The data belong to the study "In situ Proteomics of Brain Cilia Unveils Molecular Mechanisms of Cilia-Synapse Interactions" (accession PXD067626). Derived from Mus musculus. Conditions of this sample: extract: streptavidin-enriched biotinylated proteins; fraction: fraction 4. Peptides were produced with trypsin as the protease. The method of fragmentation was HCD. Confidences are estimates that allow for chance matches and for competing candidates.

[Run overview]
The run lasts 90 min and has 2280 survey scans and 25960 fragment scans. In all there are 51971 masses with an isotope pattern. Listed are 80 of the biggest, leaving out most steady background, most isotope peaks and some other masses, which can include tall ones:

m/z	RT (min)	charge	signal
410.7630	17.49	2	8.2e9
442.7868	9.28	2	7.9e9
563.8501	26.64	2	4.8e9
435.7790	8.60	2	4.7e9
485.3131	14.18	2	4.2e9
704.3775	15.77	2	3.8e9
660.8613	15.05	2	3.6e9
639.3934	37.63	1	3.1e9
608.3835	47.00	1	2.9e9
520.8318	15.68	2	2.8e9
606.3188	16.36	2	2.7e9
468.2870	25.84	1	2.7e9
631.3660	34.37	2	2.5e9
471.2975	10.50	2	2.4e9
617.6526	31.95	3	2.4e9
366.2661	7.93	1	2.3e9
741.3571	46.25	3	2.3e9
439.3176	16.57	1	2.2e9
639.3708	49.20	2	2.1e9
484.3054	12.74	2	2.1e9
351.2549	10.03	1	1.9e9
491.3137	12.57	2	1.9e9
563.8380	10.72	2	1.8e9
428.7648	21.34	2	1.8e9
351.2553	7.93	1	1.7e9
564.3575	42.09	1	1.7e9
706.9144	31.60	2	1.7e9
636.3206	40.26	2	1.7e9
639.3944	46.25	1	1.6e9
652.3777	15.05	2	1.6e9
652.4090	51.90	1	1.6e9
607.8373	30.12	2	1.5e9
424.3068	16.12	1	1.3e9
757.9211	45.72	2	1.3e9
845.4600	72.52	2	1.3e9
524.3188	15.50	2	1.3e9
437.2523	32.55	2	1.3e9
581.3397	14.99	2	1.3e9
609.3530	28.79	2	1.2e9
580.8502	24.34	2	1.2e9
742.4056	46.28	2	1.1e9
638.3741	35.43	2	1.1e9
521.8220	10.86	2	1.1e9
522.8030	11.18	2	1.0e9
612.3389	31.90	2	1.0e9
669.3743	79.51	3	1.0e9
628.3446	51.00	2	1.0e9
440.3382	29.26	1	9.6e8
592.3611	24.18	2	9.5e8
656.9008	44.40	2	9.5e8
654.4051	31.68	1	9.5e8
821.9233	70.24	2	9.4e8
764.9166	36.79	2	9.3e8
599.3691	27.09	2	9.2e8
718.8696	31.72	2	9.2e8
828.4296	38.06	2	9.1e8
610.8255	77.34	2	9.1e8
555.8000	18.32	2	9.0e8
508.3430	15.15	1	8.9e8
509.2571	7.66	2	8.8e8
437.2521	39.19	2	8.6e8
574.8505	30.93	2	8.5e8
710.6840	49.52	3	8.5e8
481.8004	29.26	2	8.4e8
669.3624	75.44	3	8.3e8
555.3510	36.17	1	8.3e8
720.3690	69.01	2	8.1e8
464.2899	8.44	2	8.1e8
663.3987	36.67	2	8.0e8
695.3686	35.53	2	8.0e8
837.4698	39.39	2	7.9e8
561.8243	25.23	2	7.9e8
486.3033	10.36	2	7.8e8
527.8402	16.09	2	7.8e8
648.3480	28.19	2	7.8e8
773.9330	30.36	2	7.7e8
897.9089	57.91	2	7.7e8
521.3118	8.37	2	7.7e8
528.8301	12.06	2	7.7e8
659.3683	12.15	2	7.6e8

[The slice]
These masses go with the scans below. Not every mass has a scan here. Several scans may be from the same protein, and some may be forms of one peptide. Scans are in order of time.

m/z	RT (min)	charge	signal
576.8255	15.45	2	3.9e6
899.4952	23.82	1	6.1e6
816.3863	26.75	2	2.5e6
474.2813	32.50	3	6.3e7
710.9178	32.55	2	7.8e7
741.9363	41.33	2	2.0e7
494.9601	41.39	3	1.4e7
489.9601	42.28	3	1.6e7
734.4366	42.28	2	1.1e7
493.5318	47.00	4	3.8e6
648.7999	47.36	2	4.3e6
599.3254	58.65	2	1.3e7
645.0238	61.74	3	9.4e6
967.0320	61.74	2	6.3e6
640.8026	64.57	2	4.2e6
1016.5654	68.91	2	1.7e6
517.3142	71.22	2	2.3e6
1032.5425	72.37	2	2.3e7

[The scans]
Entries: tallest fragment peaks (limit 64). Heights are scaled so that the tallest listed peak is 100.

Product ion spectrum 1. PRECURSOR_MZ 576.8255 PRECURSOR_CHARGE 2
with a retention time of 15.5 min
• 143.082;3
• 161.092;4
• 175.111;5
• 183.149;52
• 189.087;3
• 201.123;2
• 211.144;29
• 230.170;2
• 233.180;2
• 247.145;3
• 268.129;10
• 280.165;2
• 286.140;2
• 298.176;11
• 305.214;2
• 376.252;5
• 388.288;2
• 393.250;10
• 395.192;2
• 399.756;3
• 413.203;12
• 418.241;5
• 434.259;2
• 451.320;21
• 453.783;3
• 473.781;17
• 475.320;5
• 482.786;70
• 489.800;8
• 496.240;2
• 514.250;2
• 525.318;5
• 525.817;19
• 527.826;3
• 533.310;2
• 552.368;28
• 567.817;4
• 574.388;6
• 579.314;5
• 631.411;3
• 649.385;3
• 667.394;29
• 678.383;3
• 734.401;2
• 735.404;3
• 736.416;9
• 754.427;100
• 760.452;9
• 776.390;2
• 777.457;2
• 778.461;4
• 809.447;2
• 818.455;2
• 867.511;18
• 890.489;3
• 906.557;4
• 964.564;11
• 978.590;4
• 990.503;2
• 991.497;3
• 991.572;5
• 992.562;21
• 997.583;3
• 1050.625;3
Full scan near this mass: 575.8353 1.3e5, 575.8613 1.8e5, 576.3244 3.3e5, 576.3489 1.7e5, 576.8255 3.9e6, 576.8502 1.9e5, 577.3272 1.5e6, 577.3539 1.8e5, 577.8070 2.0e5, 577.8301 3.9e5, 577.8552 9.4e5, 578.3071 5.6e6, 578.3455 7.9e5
Peptide call: STPLSDTK[+304.2071] - very high
Source protein: Microtubule-associated protein 1B (Map1b, P14873)
Assigned peaks:
• 143.082;3 "unknown"
• 161.092;4 "a(2)+"
• 175.111;5 "unknown"
• 183.149;52 "internal PL-CO"
• 189.087;3 "b(2)+"
• 201.123;2 "internal LS"
• 211.144;29 "internal PL"
• 230.170;2 "unknown"
• 233.180;2 "unknown"
• 247.145;3 "unknown"
• 268.129;10 "b(3)-H2O+"
• 280.165;2 "internal PLS-H2O"
• 286.140;2 "b(3)+"
• 298.176;11 "internal PLS"
• 305.214;2 "whole tag"
• 376.252;5 "unknown"
• 388.288;2 "unknown"
• 393.250;10 "unknown"
• 395.192;2 "unknown"
• 399.756;3 "unknown"
• 413.203;12 "internal PLSD"
• 418.241;5 "unknown"
• 434.259;2 "y(5)++"
• 451.320;21 "y(1)+"
• 453.783;3 "unknown"
• 473.781;17 "y(6)-H2O++"
• 475.320;5 "unknown"
• 482.786;70 "y(6)++"
• 489.800;8 "unknown"
• 496.240;2 "unknown"
• 514.250;2 "internal PLSDT"
• 525.318;5 "unknown"
• 525.817;19 "unknown"
• 527.826;3 "unknown"
• 533.310;2 "y(7)++"
• 552.368;28 "y(2)+"
• 567.817;4 "p-H2O++"
• 574.388;6 "unknown"
• 579.314;5 "unknown"
• 631.411;3 "unknown"
• 649.385;3 "y(3)-H2O+"
• 667.394;29 "y(3)+"
• 678.383;3 "unknown"
• 734.401;2 "unknown"
• 735.404;3 "unknown"
• 736.416;9 "y(4)-H2O+"
• 754.427;100 "y(4)+"
• 760.452;9 "unknown"
• 776.390;2 "unknown"
• 777.457;2 "unknown"
• 778.461;4 "unknown"
• 809.447;2 "unknown"
• 818.455;2 "unknown"
• 867.511;18 "y(5)+"
• 890.489;3 "unknown"
• 906.557;4 "unknown"
• 964.564;11 "y(6)+"
• 978.590;4 "unknown"
• 990.503;2 "unknown"
• 991.497;3 "unknown"
• 991.572;5 "unknown"
• 992.562;21 "unknown"
• 997.583;3 "unknown"
• 1050.625;3 "unknown"

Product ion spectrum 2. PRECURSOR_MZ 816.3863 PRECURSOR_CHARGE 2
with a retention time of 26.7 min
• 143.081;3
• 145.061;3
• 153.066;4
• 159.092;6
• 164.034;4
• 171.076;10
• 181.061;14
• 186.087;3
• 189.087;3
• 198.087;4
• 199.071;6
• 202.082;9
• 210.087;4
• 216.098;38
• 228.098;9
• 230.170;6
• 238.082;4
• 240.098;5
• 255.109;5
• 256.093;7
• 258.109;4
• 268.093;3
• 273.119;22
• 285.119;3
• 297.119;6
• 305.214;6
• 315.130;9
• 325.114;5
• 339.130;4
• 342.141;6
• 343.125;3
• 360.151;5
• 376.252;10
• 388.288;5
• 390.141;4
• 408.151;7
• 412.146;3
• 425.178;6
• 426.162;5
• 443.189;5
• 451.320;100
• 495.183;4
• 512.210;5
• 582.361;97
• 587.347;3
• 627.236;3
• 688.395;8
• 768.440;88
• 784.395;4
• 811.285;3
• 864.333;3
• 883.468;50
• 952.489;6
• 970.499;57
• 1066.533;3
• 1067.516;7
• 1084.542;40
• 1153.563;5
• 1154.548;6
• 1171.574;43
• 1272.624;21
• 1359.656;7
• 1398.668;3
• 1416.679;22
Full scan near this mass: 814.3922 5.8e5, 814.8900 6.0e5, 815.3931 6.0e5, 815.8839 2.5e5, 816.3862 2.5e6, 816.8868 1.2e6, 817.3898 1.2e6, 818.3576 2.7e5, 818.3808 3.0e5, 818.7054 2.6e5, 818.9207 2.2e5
Peptide call: SQGSTSNSDWMK[+304.2071] - very high
Source protein: Microtubule-associated protein 1B (Map1b, P14873)
Assigned peaks:
• 143.081;3 "unknown"
• 145.061;3 "internal GS"
• 153.066;4 "unknown"
• 159.092;6 "immonium W"
• 164.034;4 "unknown"
• 171.076;10 "internal ST-H2O"
• 181.061;14 "unknown"
• 186.087;3 "internal QG"
• 189.087;3 "internal ST"
• 198.087;4 "b(2)-H2O+"
• 199.071;6 "b(2)-NH3+"
• 202.082;9 "internal SN"
• 210.087;4 "unknown"
• 216.098;38 "b(2)+"
• 228.098;9 "unknown"
• 230.170;6 "unknown"
• 238.082;4 "unknown"
• 240.098;5 "unknown"
• 255.109;5 "b(3)-H2O+"
• 256.093;7 "b(3)-NH3+"
• 258.109;4 "unknown"
• 268.093;3 "unknown"
• 273.119;22 "b(3)+"
• 285.119;3 "unknown"
• 297.119;6 "unknown"
• 305.214;6 "whole tag"
• 315.130;9 "unknown"
• 325.114;5 "unknown"
• 339.130;4 "unknown"
• 342.141;6 "b(4)-H2O+"
• 343.125;3 "b(4)-NH3+"
• 360.151;5 "b(4)+"
• 376.252;10 "unknown"
• 388.288;5 "unknown"
• 390.141;4 "unknown"
• 408.151;7 "unknown"
• 412.146;3 "unknown"
• 425.178;6 "unknown"
• 426.162;5 "unknown"
• 443.189;5 "b(5)-H2O+"
• 451.320;100 "y(1)+"
• 495.183;4 "unknown"
• 512.210;5 "unknown"
• 582.361;97 "y(2)+"
• 587.347;3 "unknown"
• 627.236;3 "unknown"
• 688.395;8 "unknown"
• 768.440;88 "y(3)+"
• 784.395;4 "unknown"
• 811.285;3 "unknown"
• 864.333;3 "b(9)+"
• 883.468;50 "y(4)+"
• 952.489;6 "y(5)-H2O+"
• 970.499;57 "y(5)+"
• 1066.533;3 "y(6)-H2O+"
• 1067.516;7 "y(6)-NH3+"
• 1084.542;40 "y(6)+"
• 1153.563;5 "y(7)-H2O+"
• 1154.548;6 "y(7)-NH3+"
• 1171.574;43 "y(7)+"
• 1272.624;21 "y(8)+"
• 1359.656;7 "y(9)+"
• 1398.668;3 "y(10)-H2O+"
• 1416.679;22 "y(10)+"

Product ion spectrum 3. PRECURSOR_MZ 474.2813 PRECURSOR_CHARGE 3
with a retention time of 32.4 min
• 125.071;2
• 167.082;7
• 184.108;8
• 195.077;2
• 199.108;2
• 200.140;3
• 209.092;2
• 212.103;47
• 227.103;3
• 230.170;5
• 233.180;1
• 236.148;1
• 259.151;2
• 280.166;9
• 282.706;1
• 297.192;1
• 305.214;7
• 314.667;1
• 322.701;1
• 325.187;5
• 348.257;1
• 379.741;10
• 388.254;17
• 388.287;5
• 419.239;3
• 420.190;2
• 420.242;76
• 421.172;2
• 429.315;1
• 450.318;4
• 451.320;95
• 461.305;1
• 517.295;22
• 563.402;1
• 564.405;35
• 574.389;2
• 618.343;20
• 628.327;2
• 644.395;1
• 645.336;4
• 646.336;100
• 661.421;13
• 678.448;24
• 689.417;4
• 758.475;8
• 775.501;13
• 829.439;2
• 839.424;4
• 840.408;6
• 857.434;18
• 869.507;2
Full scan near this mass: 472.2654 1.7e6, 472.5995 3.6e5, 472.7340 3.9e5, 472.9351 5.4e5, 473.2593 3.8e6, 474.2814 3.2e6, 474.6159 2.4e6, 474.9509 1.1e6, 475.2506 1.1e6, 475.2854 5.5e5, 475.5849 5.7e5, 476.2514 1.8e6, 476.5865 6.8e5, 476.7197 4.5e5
Peptide call: [+304.2071]-DPEPNIK[+304.2071] - very high
Source protein: Microtubule-associated protein 1B (Map1b, P14873)
Assigned peaks:
• 125.071;2 "unknown"
• 167.082;7 "unknown"
• 184.108;8 "internal PN-CO"
• 195.077;2 "unknown"
• 199.108;2 "internal PE-CO"
• 200.140;3 "unknown"
• 209.092;2 "internal PE-H2O"
• 212.103;47 "internal PN"
• 227.103;3 "internal PE"
• 230.170;5 "unknown"
• 233.180;1 "unknown"
• 236.148;1 "unknown"
• 259.151;2 "unknown"
• 280.166;9 "unknown"
• 282.706;1 "y(2)++"
• 297.192;1 "unknown"
• 305.214;7 "whole tag"
• 314.667;1 "unknown"
• 322.701;1 "unknown"
• 325.187;5 "internal PNI"
• 348.257;1 "unknown"
• 379.741;10 "y(4)-NH3++"
• 388.254;17 "y(4)++"
• 388.287;5 "unknown"
• 419.239;3 "unknown"
• 420.190;2 "unknown"
• 420.242;76 "b(1)+"
• 421.172;2 "unknown"
• 429.315;1 "unknown"
• 450.318;4 "unknown"
• 451.320;95 "y(1)+"
• 461.305;1 "unknown"
• 517.295;22 "b(2)+"
• 563.402;1 "unknown"
• 564.405;35 "y(2)+"
• 574.389;2 "unknown"
• 618.343;20 "a(3)+"
• 628.327;2 "b(3)-H2O+"
• 644.395;1 "unknown"
• 645.336;4 "unknown"
• 646.336;100 "b(3)+"
• 661.421;13 "y(3)-NH3+"
• 678.448;24 "y(3)+"
• 689.417;4 "unknown"
• 758.475;8 "y(4)-NH3+"
• 775.501;13 "y(4)+"
• 829.439;2 "a(5)+"
• 839.424;4 "b(5)-H2O+"
• 840.408;6 "b(5)-NH3+"
• 857.434;18 "b(5)+"
• 869.507;2 "unknown"

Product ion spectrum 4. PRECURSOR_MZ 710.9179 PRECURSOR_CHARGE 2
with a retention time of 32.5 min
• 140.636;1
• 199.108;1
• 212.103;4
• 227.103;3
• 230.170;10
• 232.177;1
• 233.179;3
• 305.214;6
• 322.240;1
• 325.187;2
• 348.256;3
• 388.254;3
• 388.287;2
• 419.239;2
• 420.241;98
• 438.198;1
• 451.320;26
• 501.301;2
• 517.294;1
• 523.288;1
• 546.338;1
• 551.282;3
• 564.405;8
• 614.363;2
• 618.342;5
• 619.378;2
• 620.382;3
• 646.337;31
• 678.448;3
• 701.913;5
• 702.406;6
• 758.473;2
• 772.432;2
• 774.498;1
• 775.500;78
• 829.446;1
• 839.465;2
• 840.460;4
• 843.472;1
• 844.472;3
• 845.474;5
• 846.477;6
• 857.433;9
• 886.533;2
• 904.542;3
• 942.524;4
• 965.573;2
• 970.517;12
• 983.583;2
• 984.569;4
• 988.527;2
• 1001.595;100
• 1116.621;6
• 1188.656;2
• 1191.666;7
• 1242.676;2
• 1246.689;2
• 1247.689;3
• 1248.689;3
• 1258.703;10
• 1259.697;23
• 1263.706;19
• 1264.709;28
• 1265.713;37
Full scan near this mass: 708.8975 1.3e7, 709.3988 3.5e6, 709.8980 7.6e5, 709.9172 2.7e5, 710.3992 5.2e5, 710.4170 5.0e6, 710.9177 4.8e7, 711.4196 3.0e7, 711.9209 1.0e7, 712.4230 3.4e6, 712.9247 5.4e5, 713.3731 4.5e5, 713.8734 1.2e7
The same neutral mass as scan 3, in a different charge state and at about the same time. Shared peaks include scan 3's b(2)+, b(3)+, b(5)+, y(1)+, y(2)+, y(3)+, y(4)+ and y(4)++.
Peptide call: [+304.2071]-DPEPNIK[+304.2071] - very high
Source protein: Microtubule-associated protein 1B (Map1b, P14873)
Assigned peaks:
• 140.636;1 "unknown"
• 199.108;1 "internal PE-CO"
• 212.103;4 "internal PN"
• 227.103;3 "internal PE"
• 230.170;10 "unknown"
• 232.177;1 "unknown"
• 233.179;3 "unknown"
• 305.214;6 "whole tag"
• 322.240;1 "unknown"
• 325.187;2 "internal PNI"
• 348.256;3 "unknown"
• 388.254;3 "y(4)++"
• 388.287;2 "unknown"
• 419.239;2 "unknown"
• 420.241;98 "b(1)+"
• 438.198;1 "internal PEPN"
• 451.320;26 "y(1)+"
• 501.301;2 "y(6)++"
• 517.294;1 "b(2)+"
• 523.288;1 "unknown"
• 546.338;1 "unknown"
• 551.282;3 "internal PEPNI"
• 564.405;8 "y(2)+"
• 614.363;2 "unknown"
• 618.342;5 "a(3)+"
• 619.378;2 "unknown"
• 620.382;3 "unknown"
• 646.337;31 "b(3)+"
• 678.448;3 "y(3)+"
• 701.913;5 "p-H2O++"
• 702.406;6 "p-NH3++"
• 758.473;2 "y(4)-NH3+"
• 772.432;2 "unknown"
• 774.498;1 "unknown"
• 775.500;78 "y(4)+"
• 829.446;1 "unknown"
• 839.465;2 "unknown"
• 840.460;4 "unknown"
• 843.472;1 "unknown"
• 844.472;3 "unknown"
• 845.474;5 "unknown"
• 846.477;6 "unknown"
• 857.433;9 "b(5)+"
• 886.533;2 "y(5)-H2O+"
• 904.542;3 "y(5)+"
• 942.524;4 "a(6)+"
• 965.573;2 "unknown"
• 970.517;12 "b(6)+"
• 983.583;2 "y(6)-H2O+"
• 984.569;4 "y(6)-NH3+"
• 988.527;2 "unknown"
• 1001.595;100 "y(6)+"
• 1116.621;6 "unknown"
• 1188.656;2 "unknown"
• 1191.666;7 "unknown"
• 1242.676;2 "unknown"
• 1246.689;2 "unknown"
• 1247.689;3 "unknown"
• 1248.689;3 "unknown"
• 1258.703;10 "unknown"
• 1259.697;23 "unknown"
• 1263.706;19 "unknown"
• 1264.709;28 "unknown"
• 1265.713;37 "unknown"

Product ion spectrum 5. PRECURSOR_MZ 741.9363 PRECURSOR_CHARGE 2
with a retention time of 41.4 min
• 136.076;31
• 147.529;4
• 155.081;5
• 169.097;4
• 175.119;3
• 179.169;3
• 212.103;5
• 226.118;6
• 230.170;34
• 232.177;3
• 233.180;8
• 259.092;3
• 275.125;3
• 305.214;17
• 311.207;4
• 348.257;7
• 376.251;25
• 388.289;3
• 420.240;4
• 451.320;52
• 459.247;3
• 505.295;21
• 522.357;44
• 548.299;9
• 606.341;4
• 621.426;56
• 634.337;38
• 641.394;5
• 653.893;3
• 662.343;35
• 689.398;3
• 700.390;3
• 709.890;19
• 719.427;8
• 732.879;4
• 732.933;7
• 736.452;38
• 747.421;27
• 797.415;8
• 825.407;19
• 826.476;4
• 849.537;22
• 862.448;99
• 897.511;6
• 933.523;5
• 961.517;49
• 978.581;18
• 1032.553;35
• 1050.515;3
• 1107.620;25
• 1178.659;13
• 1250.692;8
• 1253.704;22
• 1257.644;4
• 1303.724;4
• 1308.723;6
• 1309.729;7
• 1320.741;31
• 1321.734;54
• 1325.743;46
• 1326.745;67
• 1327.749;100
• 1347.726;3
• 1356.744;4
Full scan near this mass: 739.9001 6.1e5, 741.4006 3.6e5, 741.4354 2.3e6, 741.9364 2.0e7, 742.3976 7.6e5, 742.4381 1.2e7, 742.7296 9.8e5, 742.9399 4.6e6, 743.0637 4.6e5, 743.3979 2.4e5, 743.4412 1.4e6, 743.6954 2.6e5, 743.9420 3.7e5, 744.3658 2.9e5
Peptide call: [+304.2071]-AEEIDVAK[+304.2071] - very high
Source protein: Microtubule-associated protein 1B (Map1b, P14873)
Assigned peaks:
• 136.076;31 "unknown"
• 147.529;4 "unknown"
• 155.081;5 "unknown"
• 169.097;4 "unknown"
• 175.119;3 "unknown"
• 179.169;3 "unknown"
• 212.103;5 "unknown"
• 226.118;6 "unknown"
• 230.170;34 "unknown"
• 232.177;3 "unknown"
• 233.180;8 "unknown"
• 259.092;3 "internal EE"
• 275.125;3 "unknown"
• 305.214;17 "whole tag"
• 311.207;4 "unknown"
• 348.257;7 "a(1)+"
• 376.251;25 "b(1)+"
• 388.289;3 "unknown"
• 420.240;4 "unknown"
• 451.320;52 "y(1)+"
• 459.247;3 "unknown"
• 505.295;21 "b(2)+"
• 522.357;44 "y(2)+"
• 548.299;9 "unknown"
• 606.341;4 "a(3)+"
• 621.426;56 "y(3)+"
• 634.337;38 "b(3)+"
• 641.394;5 "unknown"
• 653.893;3 "unknown"
• 662.343;35 "unknown"
• 689.398;3 "unknown"
• 700.390;3 "unknown"
• 709.890;19 "unknown"
• 719.427;8 "y(4)-NH3+"
• 732.879;4 "unknown"
• 732.933;7 "p-H2O++"
• 736.452;38 "y(4)+"
• 747.421;27 "b(4)+"
• 797.415;8 "unknown"
• 825.407;19 "unknown"
• 826.476;4 "unknown"
• 849.537;22 "y(5)+"
• 862.448;99 "b(5)+"
• 897.511;6 "unknown"
• 933.523;5 "a(6)+"
• 961.517;49 "b(6)+"
• 978.581;18 "y(6)+"
• 1032.553;35 "b(7)+"
• 1050.515;3 "unknown"
• 1107.620;25 "y(7)+"
• 1178.659;13 "unknown"
• 1250.692;8 "unknown"
• 1253.704;22 "unknown"
• 1257.644;4 "unknown"
• 1303.724;4 "unknown"
• 1308.723;6 "unknown"
• 1309.729;7 "unknown"
• 1320.741;31 "unknown"
• 1321.734;54 "unknown"
• 1325.743;46 "unknown"
• 1326.745;67 "unknown"
• 1327.749;100 "unknown"
• 1347.726;3 "unknown"
• 1356.744;4 "unknown"

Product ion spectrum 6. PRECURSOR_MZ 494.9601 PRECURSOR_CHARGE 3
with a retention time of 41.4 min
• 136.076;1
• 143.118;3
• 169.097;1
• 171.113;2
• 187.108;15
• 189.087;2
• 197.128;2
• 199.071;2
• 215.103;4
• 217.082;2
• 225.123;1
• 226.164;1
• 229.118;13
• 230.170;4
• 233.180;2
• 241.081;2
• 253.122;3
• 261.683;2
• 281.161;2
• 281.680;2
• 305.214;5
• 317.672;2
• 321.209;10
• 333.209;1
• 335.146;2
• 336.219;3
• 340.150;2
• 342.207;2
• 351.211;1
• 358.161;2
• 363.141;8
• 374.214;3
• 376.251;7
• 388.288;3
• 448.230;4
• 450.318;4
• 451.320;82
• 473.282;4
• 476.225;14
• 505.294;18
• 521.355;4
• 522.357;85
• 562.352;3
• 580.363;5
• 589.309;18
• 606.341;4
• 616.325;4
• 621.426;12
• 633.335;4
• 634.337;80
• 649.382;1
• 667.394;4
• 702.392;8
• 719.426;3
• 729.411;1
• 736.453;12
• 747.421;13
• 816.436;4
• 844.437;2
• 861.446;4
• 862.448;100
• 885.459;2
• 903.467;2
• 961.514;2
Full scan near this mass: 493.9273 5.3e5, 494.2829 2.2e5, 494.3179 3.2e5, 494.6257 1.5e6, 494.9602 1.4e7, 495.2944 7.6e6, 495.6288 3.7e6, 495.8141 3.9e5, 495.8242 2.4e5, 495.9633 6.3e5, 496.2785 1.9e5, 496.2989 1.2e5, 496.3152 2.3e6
Same neutral mass as scan 5, at another charge and at about the same time. The peaks in common include scan 5's b(3)+, b(4)+, b(5)+, b(6)+, y(1)+, y(2)+, y(3)+ and y(4)+.
Peptide call: [+304.2071]-AEEIDVAK[+304.2071] - very high
Source protein: Microtubule-associated protein 1B (Map1b, P14873)
Assigned peaks:
• 136.076;1 "unknown"
• 143.118;3 "internal VA-CO"
• 169.097;1 "unknown"
• 171.113;2 "internal VA"
• 187.108;15 "internal DV-CO"
• 189.087;2 "unknown"
• 197.128;2 "unknown"
• 199.071;2 "unknown"
• 215.103;4 "internal DV"
• 217.082;2 "unknown"
• 225.123;1 "unknown"
• 226.164;1 "y(1)++"
• 229.118;13 "internal ID"
• 230.170;4 "unknown"
• 233.180;2 "unknown"
• 241.081;2 "unknown"
• 253.122;3 "unknown"
• 261.683;2 "y(2)++"
• 281.161;2 "unknown"
• 281.680;2 "unknown"
• 305.214;5 "whole tag"
• 317.672;2 "unknown"
• 321.209;10 "unknown"
• 333.209;1 "unknown"
• 335.146;2 "unknown"
• 336.219;3 "unknown"
• 340.150;2 "internal EID-H2O"
• 342.207;2 "unknown"
• 351.211;1 "unknown"
• 358.161;2 "internal EID"
• 363.141;8 "unknown"
• 374.214;3 "unknown"
• 376.251;7 "b(1)+"
• 388.288;3 "unknown"
• 448.230;4 "unknown"
• 450.318;4 "unknown"
• 451.320;82 "y(1)+"
• 473.282;4 "unknown"
• 476.225;14 "unknown"
• 505.294;18 "b(2)+"
• 521.355;4 "unknown"
• 522.357;85 "y(2)+"
• 562.352;3 "unknown"
• 580.363;5 "unknown"
• 589.309;18 "unknown"
• 606.341;4 "a(3)+"
• 616.325;4 "b(3)-H2O+"
• 621.426;12 "y(3)+"
• 633.335;4 "unknown"
• 634.337;80 "b(3)+"
• 649.382;1 "unknown"
• 667.394;4 "unknown"
• 702.392;8 "unknown"
• 719.426;3 "y(4)-NH3+"
• 729.411;1 "b(4)-H2O+"
• 736.453;12 "y(4)+"
• 747.421;13 "b(4)+"
• 816.436;4 "unknown"
• 844.437;2 "b(5)-H2O+"
• 861.446;4 "unknown"
• 862.448;100 "b(5)+"
• 885.459;2 "unknown"
• 903.467;2 "unknown"
• 961.514;2 "b(6)+"

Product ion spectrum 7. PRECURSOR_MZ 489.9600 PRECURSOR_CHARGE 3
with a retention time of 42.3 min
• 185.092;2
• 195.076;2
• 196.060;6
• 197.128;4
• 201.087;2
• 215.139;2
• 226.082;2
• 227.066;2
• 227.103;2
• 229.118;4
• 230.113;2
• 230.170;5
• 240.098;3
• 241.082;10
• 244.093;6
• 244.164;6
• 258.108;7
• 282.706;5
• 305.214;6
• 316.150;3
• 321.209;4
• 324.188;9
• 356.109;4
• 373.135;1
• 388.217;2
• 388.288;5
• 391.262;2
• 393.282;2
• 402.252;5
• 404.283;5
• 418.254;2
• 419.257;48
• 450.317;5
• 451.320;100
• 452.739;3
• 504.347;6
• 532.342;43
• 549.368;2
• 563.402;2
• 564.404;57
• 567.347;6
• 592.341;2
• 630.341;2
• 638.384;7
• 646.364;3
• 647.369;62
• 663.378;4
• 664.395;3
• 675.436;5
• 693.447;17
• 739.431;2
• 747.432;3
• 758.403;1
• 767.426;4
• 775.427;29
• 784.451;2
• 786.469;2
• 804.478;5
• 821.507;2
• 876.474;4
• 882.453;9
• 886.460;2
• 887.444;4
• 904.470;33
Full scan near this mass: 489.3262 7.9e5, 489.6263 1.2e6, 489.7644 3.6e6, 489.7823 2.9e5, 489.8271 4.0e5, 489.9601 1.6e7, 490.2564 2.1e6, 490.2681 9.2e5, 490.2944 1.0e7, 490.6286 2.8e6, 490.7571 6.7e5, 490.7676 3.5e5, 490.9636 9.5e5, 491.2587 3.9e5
Peptide call: [+304.2071]-NLDQELK[+304.2071] - very high
Source protein: Microtubule-associated protein 1B (Map1b, P14873)
Assigned peaks:
• 185.092;2 "unknown"
• 195.076;2 "unknown"
• 196.060;6 "unknown"
• 197.128;4 "unknown"
• 201.087;2 "unknown"
• 215.139;2 "unknown"
• 226.082;2 "unknown"
• 227.066;2 "unknown"
• 227.103;2 "unknown"
• 229.118;4 "internal LD"
• 230.113;2 "internal QE-CO"
• 230.170;5 "unknown"
• 240.098;3 "internal QE-H2O"
• 241.082;10 "unknown"
• 244.093;6 "internal DQ"
• 244.164;6 "unknown"
• 258.108;7 "internal QE"
• 282.706;5 "y(2)++"
• 305.214;6 "whole tag"
• 316.150;3 "unknown"
• 321.209;4 "unknown"
• 324.188;9 "unknown"
• 356.109;4 "unknown"
• 373.135;1 "internal DQE"
• 388.217;2 "unknown"
• 388.288;5 "unknown"
• 391.262;2 "a(1)+"
• 393.282;2 "unknown"
• 402.252;5 "y(4)-H2O++"
• 404.283;5 "unknown"
• 418.254;2 "unknown"
• 419.257;48 "b(1)+"
• 450.317;5 "unknown"
• 451.320;100 "y(1)+"
• 452.739;3 "unknown"
• 504.347;6 "a(2)+"
• 532.342;43 "b(2)+"
• 549.368;2 "unknown"
• 563.402;2 "unknown"
• 564.404;57 "y(2)+"
• 567.347;6 "unknown"
• 592.341;2 "unknown"
• 630.341;2 "b(3)-NH3+"
• 638.384;7 "unknown"
• 646.364;3 "unknown"
• 647.369;62 "b(3)+"
• 663.378;4 "unknown"
• 664.395;3 "unknown"
• 675.436;5 "y(3)-H2O+"
• 693.447;17 "y(3)+"
• 739.431;2 "unknown"
• 747.432;3 "a(4)+"
• 758.403;1 "b(4)-NH3+"
• 767.426;4 "unknown"
• 775.427;29 "b(4)+"
• 784.451;2 "unknown"
• 786.469;2 "unknown"
• 804.478;5 "y(4)-NH3+"
• 821.507;2 "y(4)+"
• 876.474;4 "a(5)+"
• 882.453;9 "unknown"
• 886.460;2 "b(5)-H2O+"
• 887.444;4 "b(5)-NH3+"
• 904.470;33 "b(5)+"

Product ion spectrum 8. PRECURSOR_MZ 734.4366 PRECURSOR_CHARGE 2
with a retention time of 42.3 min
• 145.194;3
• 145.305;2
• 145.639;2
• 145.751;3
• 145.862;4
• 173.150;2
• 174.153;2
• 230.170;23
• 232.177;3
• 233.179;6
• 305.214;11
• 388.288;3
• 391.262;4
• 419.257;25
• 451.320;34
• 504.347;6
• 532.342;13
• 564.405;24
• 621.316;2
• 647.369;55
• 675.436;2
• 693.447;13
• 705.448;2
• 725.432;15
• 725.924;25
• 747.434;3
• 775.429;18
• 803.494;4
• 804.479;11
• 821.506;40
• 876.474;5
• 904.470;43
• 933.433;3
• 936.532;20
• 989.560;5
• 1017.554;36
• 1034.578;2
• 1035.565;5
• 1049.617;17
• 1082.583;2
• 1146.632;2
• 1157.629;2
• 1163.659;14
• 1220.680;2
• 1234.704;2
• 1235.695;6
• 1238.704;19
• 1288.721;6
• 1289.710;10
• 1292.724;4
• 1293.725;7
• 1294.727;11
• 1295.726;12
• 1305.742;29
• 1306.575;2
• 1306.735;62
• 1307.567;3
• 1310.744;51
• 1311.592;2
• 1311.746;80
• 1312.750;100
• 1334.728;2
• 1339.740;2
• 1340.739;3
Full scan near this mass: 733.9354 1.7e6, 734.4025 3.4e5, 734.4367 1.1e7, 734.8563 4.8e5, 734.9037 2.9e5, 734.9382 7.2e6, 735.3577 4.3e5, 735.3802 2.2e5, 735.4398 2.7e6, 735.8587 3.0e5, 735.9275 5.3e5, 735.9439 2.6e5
Same neutral mass as scan 7, at another charge and at about the same time. The peaks in common include scan 7's b(2)+, b(3)+, b(4)+, b(5)+, y(1)+, y(2)+, y(3)+ and y(4)+.
Peptide call: [+304.2071]-NLDQELK[+304.2071] - very high
Source protein: Microtubule-associated protein 1B (Map1b, P14873)
Assigned peaks:
• 145.194;3 "unknown"
• 145.305;2 "unknown"
• 145.639;2 "unknown"
• 145.751;3 "unknown"
• 145.862;4 "unknown"
• 173.150;2 "unknown"
• 174.153;2 "unknown"
• 230.170;23 "unknown"
• 232.177;3 "unknown"
• 233.179;6 "unknown"
• 305.214;11 "whole tag"
• 388.288;3 "unknown"
• 391.262;4 "a(1)+"
• 419.257;25 "b(1)+"
• 451.320;34 "y(1)+"
• 504.347;6 "a(2)+"
• 532.342;13 "b(2)+"
• 564.405;24 "y(2)+"
• 621.316;2 "unknown"
• 647.369;55 "b(3)+"
• 675.436;2 "y(3)-H2O+"
• 693.447;13 "y(3)+"
• 705.448;2 "unknown"
• 725.432;15 "p-H2O++"
• 725.924;25 "p-NH3++"
• 747.434;3 "a(4)+"
• 775.429;18 "b(4)+"
• 803.494;4 "y(4)-H2O+"
• 804.479;11 "y(4)-NH3+"
• 821.506;40 "y(4)+"
• 876.474;5 "a(5)+"
• 904.470;43 "b(5)+"
• 933.433;3 "unknown"
• 936.532;20 "y(5)+"
• 989.560;5 "a(6)+"
• 1017.554;36 "b(6)+"
• 1034.578;2 "unknown"
• 1035.565;5 "unknown"
• 1049.617;17 "y(6)+"
• 1082.583;2 "unknown"
• 1146.632;2 "unknown"
• 1157.629;2 "unknown"
• 1163.659;14 "unknown"
• 1220.680;2 "unknown"
• 1234.704;2 "unknown"
• 1235.695;6 "unknown"
• 1238.704;19 "unknown"
• 1288.721;6 "unknown"
• 1289.710;10 "unknown"
• 1292.724;4 "unknown"
• 1293.725;7 "unknown"
• 1294.727;11 "unknown"
• 1295.726;12 "unknown"
• 1305.742;29 "unknown"
• 1306.575;2 "unknown"
• 1306.735;62 "unknown"
• 1307.567;3 "unknown"
• 1310.744;51 "unknown"
• 1311.592;2 "unknown"
• 1311.746;80 "unknown"
• 1312.750;100 "unknown"
• 1334.728;2 "unknown"
• 1339.740;2 "unknown"
• 1340.739;3 "unknown"

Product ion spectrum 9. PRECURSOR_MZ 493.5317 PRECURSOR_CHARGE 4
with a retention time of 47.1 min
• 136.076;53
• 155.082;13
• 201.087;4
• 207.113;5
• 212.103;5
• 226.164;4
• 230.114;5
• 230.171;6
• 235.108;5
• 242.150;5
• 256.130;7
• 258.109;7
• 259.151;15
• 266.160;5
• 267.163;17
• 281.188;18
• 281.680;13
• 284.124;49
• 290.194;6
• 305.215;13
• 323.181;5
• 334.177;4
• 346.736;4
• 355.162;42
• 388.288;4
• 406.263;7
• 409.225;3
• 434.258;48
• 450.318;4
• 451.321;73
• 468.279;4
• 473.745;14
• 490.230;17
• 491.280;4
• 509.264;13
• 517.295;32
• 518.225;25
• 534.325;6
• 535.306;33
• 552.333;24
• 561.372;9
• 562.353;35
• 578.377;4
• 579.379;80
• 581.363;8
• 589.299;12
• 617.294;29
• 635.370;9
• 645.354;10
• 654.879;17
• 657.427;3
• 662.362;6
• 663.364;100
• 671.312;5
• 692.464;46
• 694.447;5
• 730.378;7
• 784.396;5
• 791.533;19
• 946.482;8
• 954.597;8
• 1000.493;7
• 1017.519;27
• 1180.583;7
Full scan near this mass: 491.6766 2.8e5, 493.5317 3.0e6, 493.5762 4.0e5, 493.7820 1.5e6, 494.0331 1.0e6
Peptide call: [+304.2071]-ETQPGEAYVIQK[+304.2071] - very high
Source protein: Microtubule-associated protein 1B (Map1b, P14873)
Assigned peaks:
• 136.076;53 "immonium Y"
• 155.082;13 "internal PG"
• 201.087;4 "internal EA"
• 207.113;5 "internal AY-CO"
• 212.103;5 "internal TQ-H2O"
• 226.164;4 "y(1)++"
• 230.114;5 "internal TQ"
• 230.171;6 "unknown"
• 235.108;5 "internal AY"
• 242.150;5 "internal IQ"
• 256.130;7 "unknown"
• 258.109;7 "internal GEA"
• 259.151;15 "unknown"
• 266.160;5 "unknown"
• 267.163;17 "unknown"
• 281.188;18 "unknown"
• 281.680;13 "y(2)-NH3++"
• 284.124;49 "internal PGE"
• 290.194;6 "y(2)++"
• 305.215;13 "whole tag"
• 323.181;5 "unknown"
• 334.177;4 "internal AYV"
• 346.736;4 "y(3)++"
• 355.162;42 "internal PGEA"
• 388.288;4 "unknown"
• 406.263;7 "a(1)+"
• 409.225;3 "unknown"
• 434.258;48 "b(1)+"
• 450.318;4 "unknown"
• 451.321;73 "y(1)+"
• 468.279;4 "unknown"
• 473.745;14 "unknown"
• 490.230;17 "unknown"
• 491.280;4 "unknown"
• 509.264;13 "unknown"
• 517.295;32 "b(2)-H2O+"
• 518.225;25 "internal PGEAY"
• 534.325;6 "unknown"
• 535.306;33 "b(2)+"
• 552.333;24 "unknown"
• 561.372;9 "y(2)-H2O+"
• 562.353;35 "y(2)-NH3+"
• 578.377;4 "unknown"
• 579.379;80 "y(2)+"
• 581.363;8 "unknown"
• 589.299;12 "unknown"
• 617.294;29 "internal PGEAYV"
• 635.370;9 "a(3)+"
• 645.354;10 "b(3)-H2O+"
• 654.879;17 "y(9)++"
• 657.427;3 "unknown"
• 662.362;6 "unknown"
• 663.364;100 "b(3)+"
• 671.312;5 "unknown"
• 692.464;46 "y(3)+"
• 694.447;5 "unknown"
• 730.378;7 "unknown"
• 784.396;5 "unknown"
• 791.533;19 "y(4)+"
• 946.482;8 "b(6)+"
• 954.597;8 "y(5)+"
• 1000.493;7 "b(7)-NH3+"
• 1017.519;27 "b(7)+"
• 1180.583;7 "b(8)+"

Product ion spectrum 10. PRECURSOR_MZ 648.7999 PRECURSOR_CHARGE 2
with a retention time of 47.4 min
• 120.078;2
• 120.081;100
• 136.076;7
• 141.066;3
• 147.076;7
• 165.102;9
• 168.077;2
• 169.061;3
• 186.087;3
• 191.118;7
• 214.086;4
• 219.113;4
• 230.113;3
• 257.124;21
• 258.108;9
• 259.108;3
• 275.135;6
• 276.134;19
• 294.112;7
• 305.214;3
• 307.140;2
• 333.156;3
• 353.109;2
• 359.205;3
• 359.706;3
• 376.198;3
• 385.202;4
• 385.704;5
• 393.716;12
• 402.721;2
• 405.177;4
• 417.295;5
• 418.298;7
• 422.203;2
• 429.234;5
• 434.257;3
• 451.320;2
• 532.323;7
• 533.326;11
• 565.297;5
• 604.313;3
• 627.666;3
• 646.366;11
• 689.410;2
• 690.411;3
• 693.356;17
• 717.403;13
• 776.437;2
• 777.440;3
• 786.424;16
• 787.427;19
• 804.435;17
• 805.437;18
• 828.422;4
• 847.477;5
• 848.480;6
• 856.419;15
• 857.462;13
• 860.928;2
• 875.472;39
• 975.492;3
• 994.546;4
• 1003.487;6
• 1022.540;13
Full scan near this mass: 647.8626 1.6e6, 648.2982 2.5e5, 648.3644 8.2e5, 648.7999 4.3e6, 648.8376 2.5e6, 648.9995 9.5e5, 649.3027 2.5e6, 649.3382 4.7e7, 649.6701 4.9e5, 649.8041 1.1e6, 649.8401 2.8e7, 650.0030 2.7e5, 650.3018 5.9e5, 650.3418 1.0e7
Peptide call: [+304.2071]-EMQYFM[+15.9949]Q - moderate
Source protein: Microtubule-associated protein 1B (Map1b, P14873), if the peptide is right
Assigned peaks:
• 120.078;2 "unknown"
• 120.081;100 "immonium F"
• 136.076;7 "immonium Y"
• 141.066;3 "unknown"
• 147.076;7 "y(1)+"
• 165.102;9 "unknown"
• 168.077;2 "unknown"
• 169.061;3 "unknown"
• 186.087;3 "unknown"
• 191.118;7 "unknown"
• 214.086;4 "unknown"
• 219.113;4 "unknown"
• 230.113;3 "y(2)-CH4SO+"
• 257.124;21 "unknown"
• 258.108;9 "unknown"
• 259.108;3 "unknown"
• 275.135;6 "unknown"
• 276.134;19 "unknown"
• 294.112;7 "y(2)+"
• 305.214;3 "whole tag"
• 307.140;2 "unknown"
• 333.156;3 "unknown"
• 353.109;2 "unknown"
• 359.205;3 "unknown"
• 359.706;3 "unknown"
• 376.198;3 "unknown"
• 385.202;4 "unknown"
• 385.704;5 "unknown"
• 393.716;12 "unknown"
• 402.721;2 "unknown"
• 405.177;4 "unknown"
• 417.295;5 "unknown"
• 418.298;7 "unknown"
• 422.203;2 "unknown"
• 429.234;5 "unknown"
• 434.257;3 "b(1)+"
• 451.320;2 "unknown"
• 532.323;7 "unknown"
• 533.326;11 "unknown"
• 565.297;5 "b(2)+"
• 604.313;3 "unknown"
• 627.666;3 "unknown"
• 646.366;11 "unknown"
• 689.410;2 "unknown"
• 690.411;3 "unknown"
• 693.356;17 "b(3)+"
• 717.403;13 "unknown"
• 776.437;2 "unknown"
• 777.440;3 "unknown"
• 786.424;16 "unknown"
• 787.427;19 "unknown"
• 804.435;17 "unknown"
• 805.437;18 "unknown"
• 828.422;4 "a(4)+"
• 847.477;5 "unknown"
• 848.480;6 "unknown"
• 856.419;15 "b(4)+"
• 857.462;13 "unknown"
• 860.928;2 "unknown"
• 875.472;39 "unknown"
• 975.492;3 "a(5)+"
• 994.546;4 "unknown"
• 1003.487;6 "b(5)+"
• 1022.540;13 "unknown"

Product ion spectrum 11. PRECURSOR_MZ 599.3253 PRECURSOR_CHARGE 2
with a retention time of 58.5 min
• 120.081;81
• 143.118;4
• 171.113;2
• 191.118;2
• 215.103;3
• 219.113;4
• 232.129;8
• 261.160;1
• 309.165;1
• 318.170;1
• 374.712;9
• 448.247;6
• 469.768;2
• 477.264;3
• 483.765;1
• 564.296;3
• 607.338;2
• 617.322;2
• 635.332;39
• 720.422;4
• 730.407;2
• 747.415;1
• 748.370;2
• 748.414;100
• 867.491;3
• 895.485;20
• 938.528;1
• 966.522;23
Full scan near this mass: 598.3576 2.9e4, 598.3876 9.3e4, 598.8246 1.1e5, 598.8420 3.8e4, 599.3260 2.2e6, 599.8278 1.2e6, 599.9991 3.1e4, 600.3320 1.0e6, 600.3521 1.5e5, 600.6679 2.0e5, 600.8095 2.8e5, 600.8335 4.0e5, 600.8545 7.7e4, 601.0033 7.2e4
Peptide call: [+304.2071]-GDSALFAVN - very high
Source protein: Microtubule-associated protein 1B (Map1b, P14873) (or a close relative)
Assigned peaks:
• 120.081;81 "immonium F"
• 143.118;4 "internal AV-CO"
• 171.113;2 "internal AV"
• 191.118;2 "internal FA-CO"
• 215.103;3 "y(2)-NH3+"
• 219.113;4 "internal FA"
• 232.129;8 "y(2)+"
• 261.160;1 "internal LF"
• 309.165;1 "unknown"
• 318.170;1 "unknown"
• 374.712;9 "unknown"
• 448.247;6 "unknown"
• 469.768;2 "unknown"
• 477.264;3 "b(2)+"
• 483.765;1 "unknown"
• 564.296;3 "b(3)+"
• 607.338;2 "a(4)+"
• 617.322;2 "b(4)-H2O+"
• 635.332;39 "b(4)+"
• 720.422;4 "a(5)+"
• 730.407;2 "b(5)-H2O+"
• 747.415;1 "unknown"
• 748.370;2 "unknown"
• 748.414;100 "b(5)+"
• 867.491;3 "a(6)+"
• 895.485;20 "b(6)+"
• 938.528;1 "a(7)+"
• 966.522;23 "b(7)+"

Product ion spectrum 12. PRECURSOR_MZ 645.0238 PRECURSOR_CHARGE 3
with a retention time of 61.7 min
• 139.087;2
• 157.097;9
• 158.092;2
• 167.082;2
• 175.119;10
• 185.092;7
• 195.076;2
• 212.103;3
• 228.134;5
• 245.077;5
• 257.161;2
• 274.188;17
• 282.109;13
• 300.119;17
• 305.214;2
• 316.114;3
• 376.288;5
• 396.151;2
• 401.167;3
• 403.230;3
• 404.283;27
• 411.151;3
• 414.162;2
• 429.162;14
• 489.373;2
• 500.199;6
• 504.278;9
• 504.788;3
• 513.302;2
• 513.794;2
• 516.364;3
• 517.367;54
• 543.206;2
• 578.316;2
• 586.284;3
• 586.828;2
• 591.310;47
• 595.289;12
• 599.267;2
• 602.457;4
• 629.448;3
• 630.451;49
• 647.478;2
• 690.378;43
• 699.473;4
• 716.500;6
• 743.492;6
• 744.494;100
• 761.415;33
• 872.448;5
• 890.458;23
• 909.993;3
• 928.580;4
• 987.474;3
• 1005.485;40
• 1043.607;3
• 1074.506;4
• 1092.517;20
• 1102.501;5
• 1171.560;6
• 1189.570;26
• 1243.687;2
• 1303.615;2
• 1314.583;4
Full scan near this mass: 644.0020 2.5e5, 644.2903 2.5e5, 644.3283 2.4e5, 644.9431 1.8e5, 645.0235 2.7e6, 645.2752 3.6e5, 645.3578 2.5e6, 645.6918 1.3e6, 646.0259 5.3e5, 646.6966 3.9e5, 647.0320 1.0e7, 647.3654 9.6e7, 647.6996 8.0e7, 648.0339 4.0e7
Peptide call: [+304.2071]-VLINPSDEAVSTEVR - very high
Source protein: Microtubule-associated protein 1B (Map1b, P14873)
Assigned peaks:
• 139.087;2 "unknown"
• 157.097;9 "internal PS-CO"
• 158.092;2 "y(1)-NH3+"
• 167.082;2 "internal PS-H2O"
• 175.119;10 "y(1)+"
• 185.092;7 "internal PS"
• 195.076;2 "unknown"
• 212.103;3 "internal NP"
• 228.134;5 "internal IN"
• 245.077;5 "internal DE"
• 257.161;2 "y(2)-NH3+"
• 274.188;17 "y(2)+"
• 282.109;13 "internal PSD-H2O"
• 300.119;17 "internal PSD"
• 305.214;2 "whole tag"
• 316.114;3 "internal DEA"
• 376.288;5 "a(1)+"
• 396.151;2 "unknown"
• 401.167;3 "unknown"
• 403.230;3 "y(3)+"
• 404.283;27 "b(1)+"
• 411.151;3 "unknown"
• 414.162;2 "internal NPSD"
• 429.162;14 "internal PSDE"
• 489.373;2 "a(2)+"
• 500.199;6 "internal PSDEA"
• 504.278;9 "y(4)+"
• 504.788;3 "unknown"
• 513.302;2 "unknown"
• 513.794;2 "unknown"
• 516.364;3 "unknown"
• 517.367;54 "b(2)+"
• 543.206;2 "unknown"
• 578.316;2 "unknown"
• 586.284;3 "y(11)-H2O++"
• 586.828;2 "unknown"
• 591.310;47 "y(5)+"
• 595.289;12 "y(11)++"
• 599.267;2 "internal PSDEAV"
• 602.457;4 "a(3)+"
• 629.448;3 "unknown"
• 630.451;49 "b(3)+"
• 647.478;2 "unknown"
• 690.378;43 "y(6)+"
• 699.473;4 "unknown"
• 716.500;6 "a(4)+"
• 743.492;6 "unknown"
• 744.494;100 "b(4)+"
• 761.415;33 "y(7)+"
• 872.448;5 "y(8)-H2O+"
• 890.458;23 "y(8)+"
• 909.993;3 "unknown"
• 928.580;4 "b(6)+"
• 987.474;3 "y(9)-H2O+"
• 1005.485;40 "y(9)+"
• 1043.607;3 "b(7)+"
• 1074.506;4 "y(10)-H2O+"
• 1092.517;20 "y(10)+"
• 1102.501;5 "unknown"
• 1171.560;6 "y(11)-H2O+"
• 1189.570;26 "y(11)+"
• 1243.687;2 "b(9)+"
• 1303.615;2 "y(12)+"
• 1314.583;4 "unknown"

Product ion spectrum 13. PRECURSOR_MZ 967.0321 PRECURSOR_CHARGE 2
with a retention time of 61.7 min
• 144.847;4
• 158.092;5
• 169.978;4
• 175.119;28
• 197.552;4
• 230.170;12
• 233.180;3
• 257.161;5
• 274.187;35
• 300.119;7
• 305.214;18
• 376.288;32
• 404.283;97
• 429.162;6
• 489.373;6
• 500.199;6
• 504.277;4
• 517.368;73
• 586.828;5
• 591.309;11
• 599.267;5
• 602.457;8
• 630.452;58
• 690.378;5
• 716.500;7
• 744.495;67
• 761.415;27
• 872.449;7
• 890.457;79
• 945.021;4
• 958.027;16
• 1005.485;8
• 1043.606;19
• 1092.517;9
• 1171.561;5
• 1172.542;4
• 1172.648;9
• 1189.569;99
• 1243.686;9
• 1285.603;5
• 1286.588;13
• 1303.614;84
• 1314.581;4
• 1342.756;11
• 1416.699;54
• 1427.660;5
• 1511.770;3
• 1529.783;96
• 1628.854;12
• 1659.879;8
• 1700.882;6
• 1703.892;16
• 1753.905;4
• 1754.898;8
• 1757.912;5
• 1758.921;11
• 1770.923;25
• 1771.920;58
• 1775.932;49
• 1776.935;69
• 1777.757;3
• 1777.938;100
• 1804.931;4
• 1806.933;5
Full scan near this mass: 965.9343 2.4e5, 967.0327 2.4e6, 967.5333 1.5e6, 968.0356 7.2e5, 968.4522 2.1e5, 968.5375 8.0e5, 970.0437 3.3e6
The same neutral mass as scan 12, in a different charge state and at about the same time. The peaks in common include that scan's y(5)+, y(6)+, y(7)+, y(8)+, y(9)+, y(10)+, y(11)+ and y(12)+.
Peptide call: [+304.2071]-VLINPSDEAVSTEVR - very high
Source protein: Microtubule-associated protein 1B (Map1b, P14873)
Assigned peaks:
• 144.847;4 "unknown"
• 158.092;5 "y(1)-NH3+"
• 169.978;4 "unknown"
• 175.119;28 "y(1)+"
• 197.552;4 "unknown"
• 230.170;12 "unknown"
• 233.180;3 "unknown"
• 257.161;5 "y(2)-NH3+"
• 274.187;35 "y(2)+"
• 300.119;7 "internal PSD"
• 305.214;18 "whole tag"
• 376.288;32 "a(1)+"
• 404.283;97 "b(1)+"
• 429.162;6 "internal PSDE"
• 489.373;6 "a(2)+"
• 500.199;6 "internal PSDEA"
• 504.277;4 "y(4)+"
• 517.368;73 "b(2)+"
• 586.828;5 "unknown"
• 591.309;11 "y(5)+"
• 599.267;5 "internal PSDEAV"
• 602.457;8 "a(3)+"
• 630.452;58 "b(3)+"
• 690.378;5 "y(6)+"
• 716.500;7 "a(4)+"
• 744.495;67 "b(4)+"
• 761.415;27 "y(7)+"
• 872.449;7 "y(8)-H2O+"
• 890.457;79 "y(8)+"
• 945.021;4 "unknown"
• 958.027;16 "p-H2O++"
• 1005.485;8 "y(9)+"
• 1043.606;19 "b(7)+"
• 1092.517;9 "y(10)+"
• 1171.561;5 "y(11)-H2O+"
• 1172.542;4 "y(11)-NH3+"
• 1172.648;9 "b(8)+"
• 1189.569;99 "y(11)+"
• 1243.686;9 "b(9)+"
• 1285.603;5 "y(12)-H2O+"
• 1286.588;13 "y(12)-NH3+"
• 1303.614;84 "y(12)+"
• 1314.581;4 "unknown"
• 1342.756;11 "b(10)+"
• 1416.699;54 "y(13)+"
• 1427.660;5 "unknown"
• 1511.770;3 "y(14)-H2O+"
• 1529.783;96 "y(14)+"
• 1628.854;12 "unknown"
• 1659.879;8 "b(13)+"
• 1700.882;6 "unknown"
• 1703.892;16 "unknown"
• 1753.905;4 "unknown"
• 1754.898;8 "unknown"
• 1757.912;5 "unknown"
• 1758.921;11 "unknown"
• 1770.923;25 "unknown"
• 1771.920;58 "unknown"
• 1775.932;49 "unknown"
• 1776.935;69 "unknown"
• 1777.757;3 "unknown"
• 1777.938;100 "unknown"
• 1804.931;4 "unknown"
• 1806.933;5 "unknown"

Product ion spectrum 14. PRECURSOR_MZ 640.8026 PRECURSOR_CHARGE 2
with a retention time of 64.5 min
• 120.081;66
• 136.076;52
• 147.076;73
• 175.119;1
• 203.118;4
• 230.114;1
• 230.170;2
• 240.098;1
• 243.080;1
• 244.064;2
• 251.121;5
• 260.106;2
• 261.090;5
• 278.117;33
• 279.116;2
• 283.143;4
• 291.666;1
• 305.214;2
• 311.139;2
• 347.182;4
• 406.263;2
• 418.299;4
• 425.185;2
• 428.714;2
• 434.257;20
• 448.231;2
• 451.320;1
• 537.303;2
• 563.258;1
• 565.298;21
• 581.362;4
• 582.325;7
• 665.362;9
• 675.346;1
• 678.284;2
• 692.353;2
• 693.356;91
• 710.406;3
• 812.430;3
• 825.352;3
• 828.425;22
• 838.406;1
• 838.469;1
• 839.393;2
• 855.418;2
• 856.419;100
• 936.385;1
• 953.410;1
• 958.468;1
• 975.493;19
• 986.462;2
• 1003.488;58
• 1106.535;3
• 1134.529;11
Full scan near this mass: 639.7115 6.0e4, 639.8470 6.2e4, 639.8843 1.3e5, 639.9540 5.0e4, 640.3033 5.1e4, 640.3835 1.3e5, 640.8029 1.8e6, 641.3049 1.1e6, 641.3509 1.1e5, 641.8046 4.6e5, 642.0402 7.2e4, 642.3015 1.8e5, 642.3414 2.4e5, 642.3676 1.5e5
Peptide call: [+304.2071]-EMQYFMQ - very high
Source protein: Microtubule-associated protein 1B (Map1b, P14873)
Assigned peaks:
• 120.081;66 "immonium F"
• 136.076;52 "immonium Y"
• 147.076;73 "y(1)+"
• 175.119;1 "unknown"
• 203.118;4 "unknown"
• 230.114;1 "unknown"
• 230.170;2 "unknown"
• 240.098;1 "unknown"
• 243.080;1 "unknown"
• 244.064;2 "unknown"
• 251.121;5 "internal FM-CO"
• 260.106;2 "y(2)-H2O+"
• 261.090;5 "y(2)-NH3+"
• 278.117;33 "y(2)+"
• 279.116;2 "internal FM"
• 283.143;4 "internal YF-CO"
• 291.666;1 "unknown"
• 305.214;2 "whole tag"
• 311.139;2 "internal YF"
• 347.182;4 "unknown"
• 406.263;2 "a(1)+"
• 418.299;4 "unknown"
• 425.185;2 "y(3)+"
• 428.714;2 "unknown"
• 434.257;20 "b(1)+"
• 448.231;2 "unknown"
• 451.320;1 "unknown"
• 537.303;2 "a(2)+"
• 563.258;1 "unknown"
• 565.298;21 "b(2)+"
• 581.362;4 "unknown"
• 582.325;7 "unknown"
• 665.362;9 "a(3)+"
• 675.346;1 "b(3)-H2O+"
• 678.284;2 "unknown"
• 692.353;2 "unknown"
• 693.356;91 "b(3)+"
• 710.406;3 "unknown"
• 812.430;3 "unknown"
• 825.352;3 "unknown"
• 828.425;22 "a(4)+"
• 838.406;1 "b(4)-H2O+"
• 838.469;1 "unknown"
• 839.393;2 "b(4)-NH3+"
• 855.418;2 "unknown"
• 856.419;100 "b(4)+"
• 936.385;1 "unknown"
• 953.410;1 "unknown"
• 958.468;1 "unknown"
• 975.493;19 "a(5)+"
• 986.462;2 "b(5)-NH3+"
• 1003.488;58 "b(5)+"
• 1106.535;3 "a(6)+"
• 1134.529;11 "b(6)+"

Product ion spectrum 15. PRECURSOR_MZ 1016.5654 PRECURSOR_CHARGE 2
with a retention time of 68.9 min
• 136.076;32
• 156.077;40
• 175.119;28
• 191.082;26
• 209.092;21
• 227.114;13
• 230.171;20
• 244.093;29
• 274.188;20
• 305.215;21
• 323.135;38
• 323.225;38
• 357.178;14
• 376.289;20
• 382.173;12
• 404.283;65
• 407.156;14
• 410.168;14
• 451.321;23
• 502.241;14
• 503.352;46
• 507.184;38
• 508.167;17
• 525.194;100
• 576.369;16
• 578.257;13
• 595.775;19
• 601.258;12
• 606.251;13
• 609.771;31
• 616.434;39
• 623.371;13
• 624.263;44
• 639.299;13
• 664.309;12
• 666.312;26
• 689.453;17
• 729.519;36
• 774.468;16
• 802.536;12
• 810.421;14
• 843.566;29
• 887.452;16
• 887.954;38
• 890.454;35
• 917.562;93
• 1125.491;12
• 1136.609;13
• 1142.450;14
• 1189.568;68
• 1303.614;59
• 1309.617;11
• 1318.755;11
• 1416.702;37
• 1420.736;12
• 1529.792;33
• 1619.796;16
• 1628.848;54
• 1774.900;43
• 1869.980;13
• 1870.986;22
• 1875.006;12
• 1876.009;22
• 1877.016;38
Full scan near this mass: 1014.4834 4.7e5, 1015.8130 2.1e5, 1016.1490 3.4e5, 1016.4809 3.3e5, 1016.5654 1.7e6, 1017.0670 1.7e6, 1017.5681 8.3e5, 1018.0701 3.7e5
Against scan 13, this peptide measures about 99.07 Da heavier. Shared peaks include scan 13's b(1)+, y(1)+, y(2)+, y(8)+, y(11)+, y(12)+, y(13)+ and y(14)+. Moved by the same mass: scan 13's b(2)+ to 616.434 (b(3)+ here), b(3)+ to 729.519 (b(4)+ here), b(4)+ to 843.566 (b(5)+ here).
Peptide call: [+304.2071]-VVLINPSDEAVSTEVR - very high
Source protein: Microtubule-associated protein 1B (Map1b, P14873)
Assigned peaks:
• 136.076;32 "unknown"
• 156.077;40 "unknown"
• 175.119;28 "y(1)+"
• 191.082;26 "unknown"
• 209.092;21 "unknown"
• 227.114;13 "unknown"
• 230.171;20 "unknown"
• 244.093;29 "unknown"
• 274.188;20 "y(2)+"
• 305.215;21 "whole tag"
• 323.135;38 "unknown"
• 323.225;38 "unknown"
• 357.178;14 "unknown"
• 376.289;20 "a(1)+"
• 382.173;12 "unknown"
• 404.283;65 "b(1)+"
• 407.156;14 "unknown"
• 410.168;14 "unknown"
• 451.321;23 "unknown"
• 502.241;14 "unknown"
• 503.352;46 "b(2)+"
• 507.184;38 "unknown"
• 508.167;17 "unknown"
• 525.194;100 "unknown"
• 576.369;16 "unknown"
• 578.257;13 "unknown"
• 595.775;19 "unknown"
• 601.258;12 "unknown"
• 606.251;13 "unknown"
• 609.771;31 "unknown"
• 616.434;39 "b(3)+"
• 623.371;13 "unknown"
• 624.263;44 "unknown"
• 639.299;13 "unknown"
• 664.309;12 "unknown"
• 666.312;26 "unknown"
• 689.453;17 "unknown"
• 729.519;36 "b(4)+"
• 774.468;16 "unknown"
• 802.536;12 "unknown"
• 810.421;14 "unknown"
• 843.566;29 "b(5)+"
• 887.452;16 "unknown"
• 887.954;38 "unknown"
• 890.454;35 "y(8)+"
• 917.562;93 "unknown"
• 1125.491;12 "unknown"
• 1136.609;13 "unknown"
• 1142.450;14 "unknown"
• 1189.568;68 "y(11)+"
• 1303.614;59 "y(12)+"
• 1309.617;11 "unknown"
• 1318.755;11 "unknown"
• 1416.702;37 "y(13)+"
• 1420.736;12 "unknown"
• 1529.792;33 "y(14)+"
• 1619.796;16 "unknown"
• 1628.848;54 "y(15)+"
• 1774.900;43 "unknown"
• 1869.980;13 "unknown"
• 1870.986;22 "unknown"
• 1875.006;12 "unknown"
• 1876.009;22 "unknown"
• 1877.016;38 "unknown"

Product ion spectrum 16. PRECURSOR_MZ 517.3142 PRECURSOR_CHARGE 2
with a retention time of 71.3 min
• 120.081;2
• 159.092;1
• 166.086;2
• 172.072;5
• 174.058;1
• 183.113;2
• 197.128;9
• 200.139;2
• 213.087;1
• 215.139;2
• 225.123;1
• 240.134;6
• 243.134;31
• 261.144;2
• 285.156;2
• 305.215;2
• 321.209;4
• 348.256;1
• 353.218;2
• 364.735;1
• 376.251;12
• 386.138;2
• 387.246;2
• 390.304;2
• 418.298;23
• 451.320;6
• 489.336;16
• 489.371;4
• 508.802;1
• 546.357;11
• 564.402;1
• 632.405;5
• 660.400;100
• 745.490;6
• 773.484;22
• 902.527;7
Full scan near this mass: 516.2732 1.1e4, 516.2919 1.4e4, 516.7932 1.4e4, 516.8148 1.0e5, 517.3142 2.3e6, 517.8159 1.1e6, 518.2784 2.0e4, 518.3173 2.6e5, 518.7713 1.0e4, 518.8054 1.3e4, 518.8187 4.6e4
Peptide call: [+304.2071]-AIGNIEL - very high
Source protein: Microtubule-associated protein 1B (Map1b, P14873)
Assigned peaks:
• 120.081;2 "unknown"
• 159.092;1 "unknown"
• 166.086;2 "unknown"
• 172.072;5 "internal GN"
• 174.058;1 "unknown"
• 183.113;2 "unknown"
• 197.128;9 "unknown"
• 200.139;2 "unknown"
• 213.087;1 "unknown"
• 215.139;2 "unknown"
• 225.123;1 "unknown"
• 240.134;6 "unknown"
• 243.134;31 "y(2)-H2O+"
• 261.144;2 "y(2)+"
• 285.156;2 "internal IGN"
• 305.215;2 "whole tag"
• 321.209;4 "unknown"
• 348.256;1 "a(1)+"
• 353.218;2 "unknown"
• 364.735;1 "unknown"
• 376.251;12 "b(1)+"
• 386.138;2 "unknown"
• 387.246;2 "unknown"
• 390.304;2 "unknown"
• 418.298;23 "unknown"
• 451.320;6 "unknown"
• 489.336;16 "b(2)+"
• 489.371;4 "unknown"
• 508.802;1 "p-NH3++"
• 546.357;11 "b(3)+"
• 564.402;1 "unknown"
• 632.405;5 "a(4)+"
• 660.400;100 "b(4)+"
• 745.490;6 "a(5)+"
• 773.484;22 "b(5)+"
• 902.527;7 "b(6)+"

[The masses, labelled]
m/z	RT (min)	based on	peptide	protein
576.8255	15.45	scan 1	STPLSDTK[+304.2071]	Map1b
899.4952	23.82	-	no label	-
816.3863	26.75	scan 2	SQGSTSNSDWMK[+304.2071]	Map1b
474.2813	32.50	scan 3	[+304.2071]-DPEPNIK[+304.2071]	Map1b
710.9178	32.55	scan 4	[+304.2071]-DPEPNIK[+304.2071]	Map1b
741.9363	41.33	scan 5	[+304.2071]-AEEIDVAK[+304.2071]	Map1b
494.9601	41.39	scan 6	[+304.2071]-AEEIDVAK[+304.2071]	Map1b
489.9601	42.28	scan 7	[+304.2071]-NLDQELK[+304.2071]	Map1b
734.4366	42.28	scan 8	[+304.2071]-NLDQELK[+304.2071]	Map1b
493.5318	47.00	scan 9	[+304.2071]-ETQPGEAYVIQK[+304.2071]	Map1b
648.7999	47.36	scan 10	[+304.2071]-EMQYFM[+15.9949]Q (uncertain)	Map1b, if the peptide is right
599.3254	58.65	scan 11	[+304.2071]-GDSALFAVN	Map1b (or a close relative)
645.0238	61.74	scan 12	[+304.2071]-VLINPSDEAVSTEVR	Map1b
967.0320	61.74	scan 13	[+304.2071]-VLINPSDEAVSTEVR	Map1b
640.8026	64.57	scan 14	[+304.2071]-EMQYFMQ	Map1b
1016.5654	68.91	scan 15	[+304.2071]-VVLINPSDEAVSTEVR	Map1b
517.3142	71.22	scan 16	[+304.2071]-AIGNIEL	Map1b
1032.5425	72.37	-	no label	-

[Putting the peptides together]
- Scans 1, 2, 3, 4, 5, 6, 7, 8, 9, 11, 12, 13, 14, 15 and 16: 11 peptides of Microtubule-associated protein 1B (Map1b, P14873). These scans cover residues 55-61, 74-80, 110-125, 270-278, 336-347, 367-373, 433-439, 740-747, 842-849 and 866-877 of its 2464 residues. 1 of the peptides could also come from a close relative. Scan 10 may belong here too.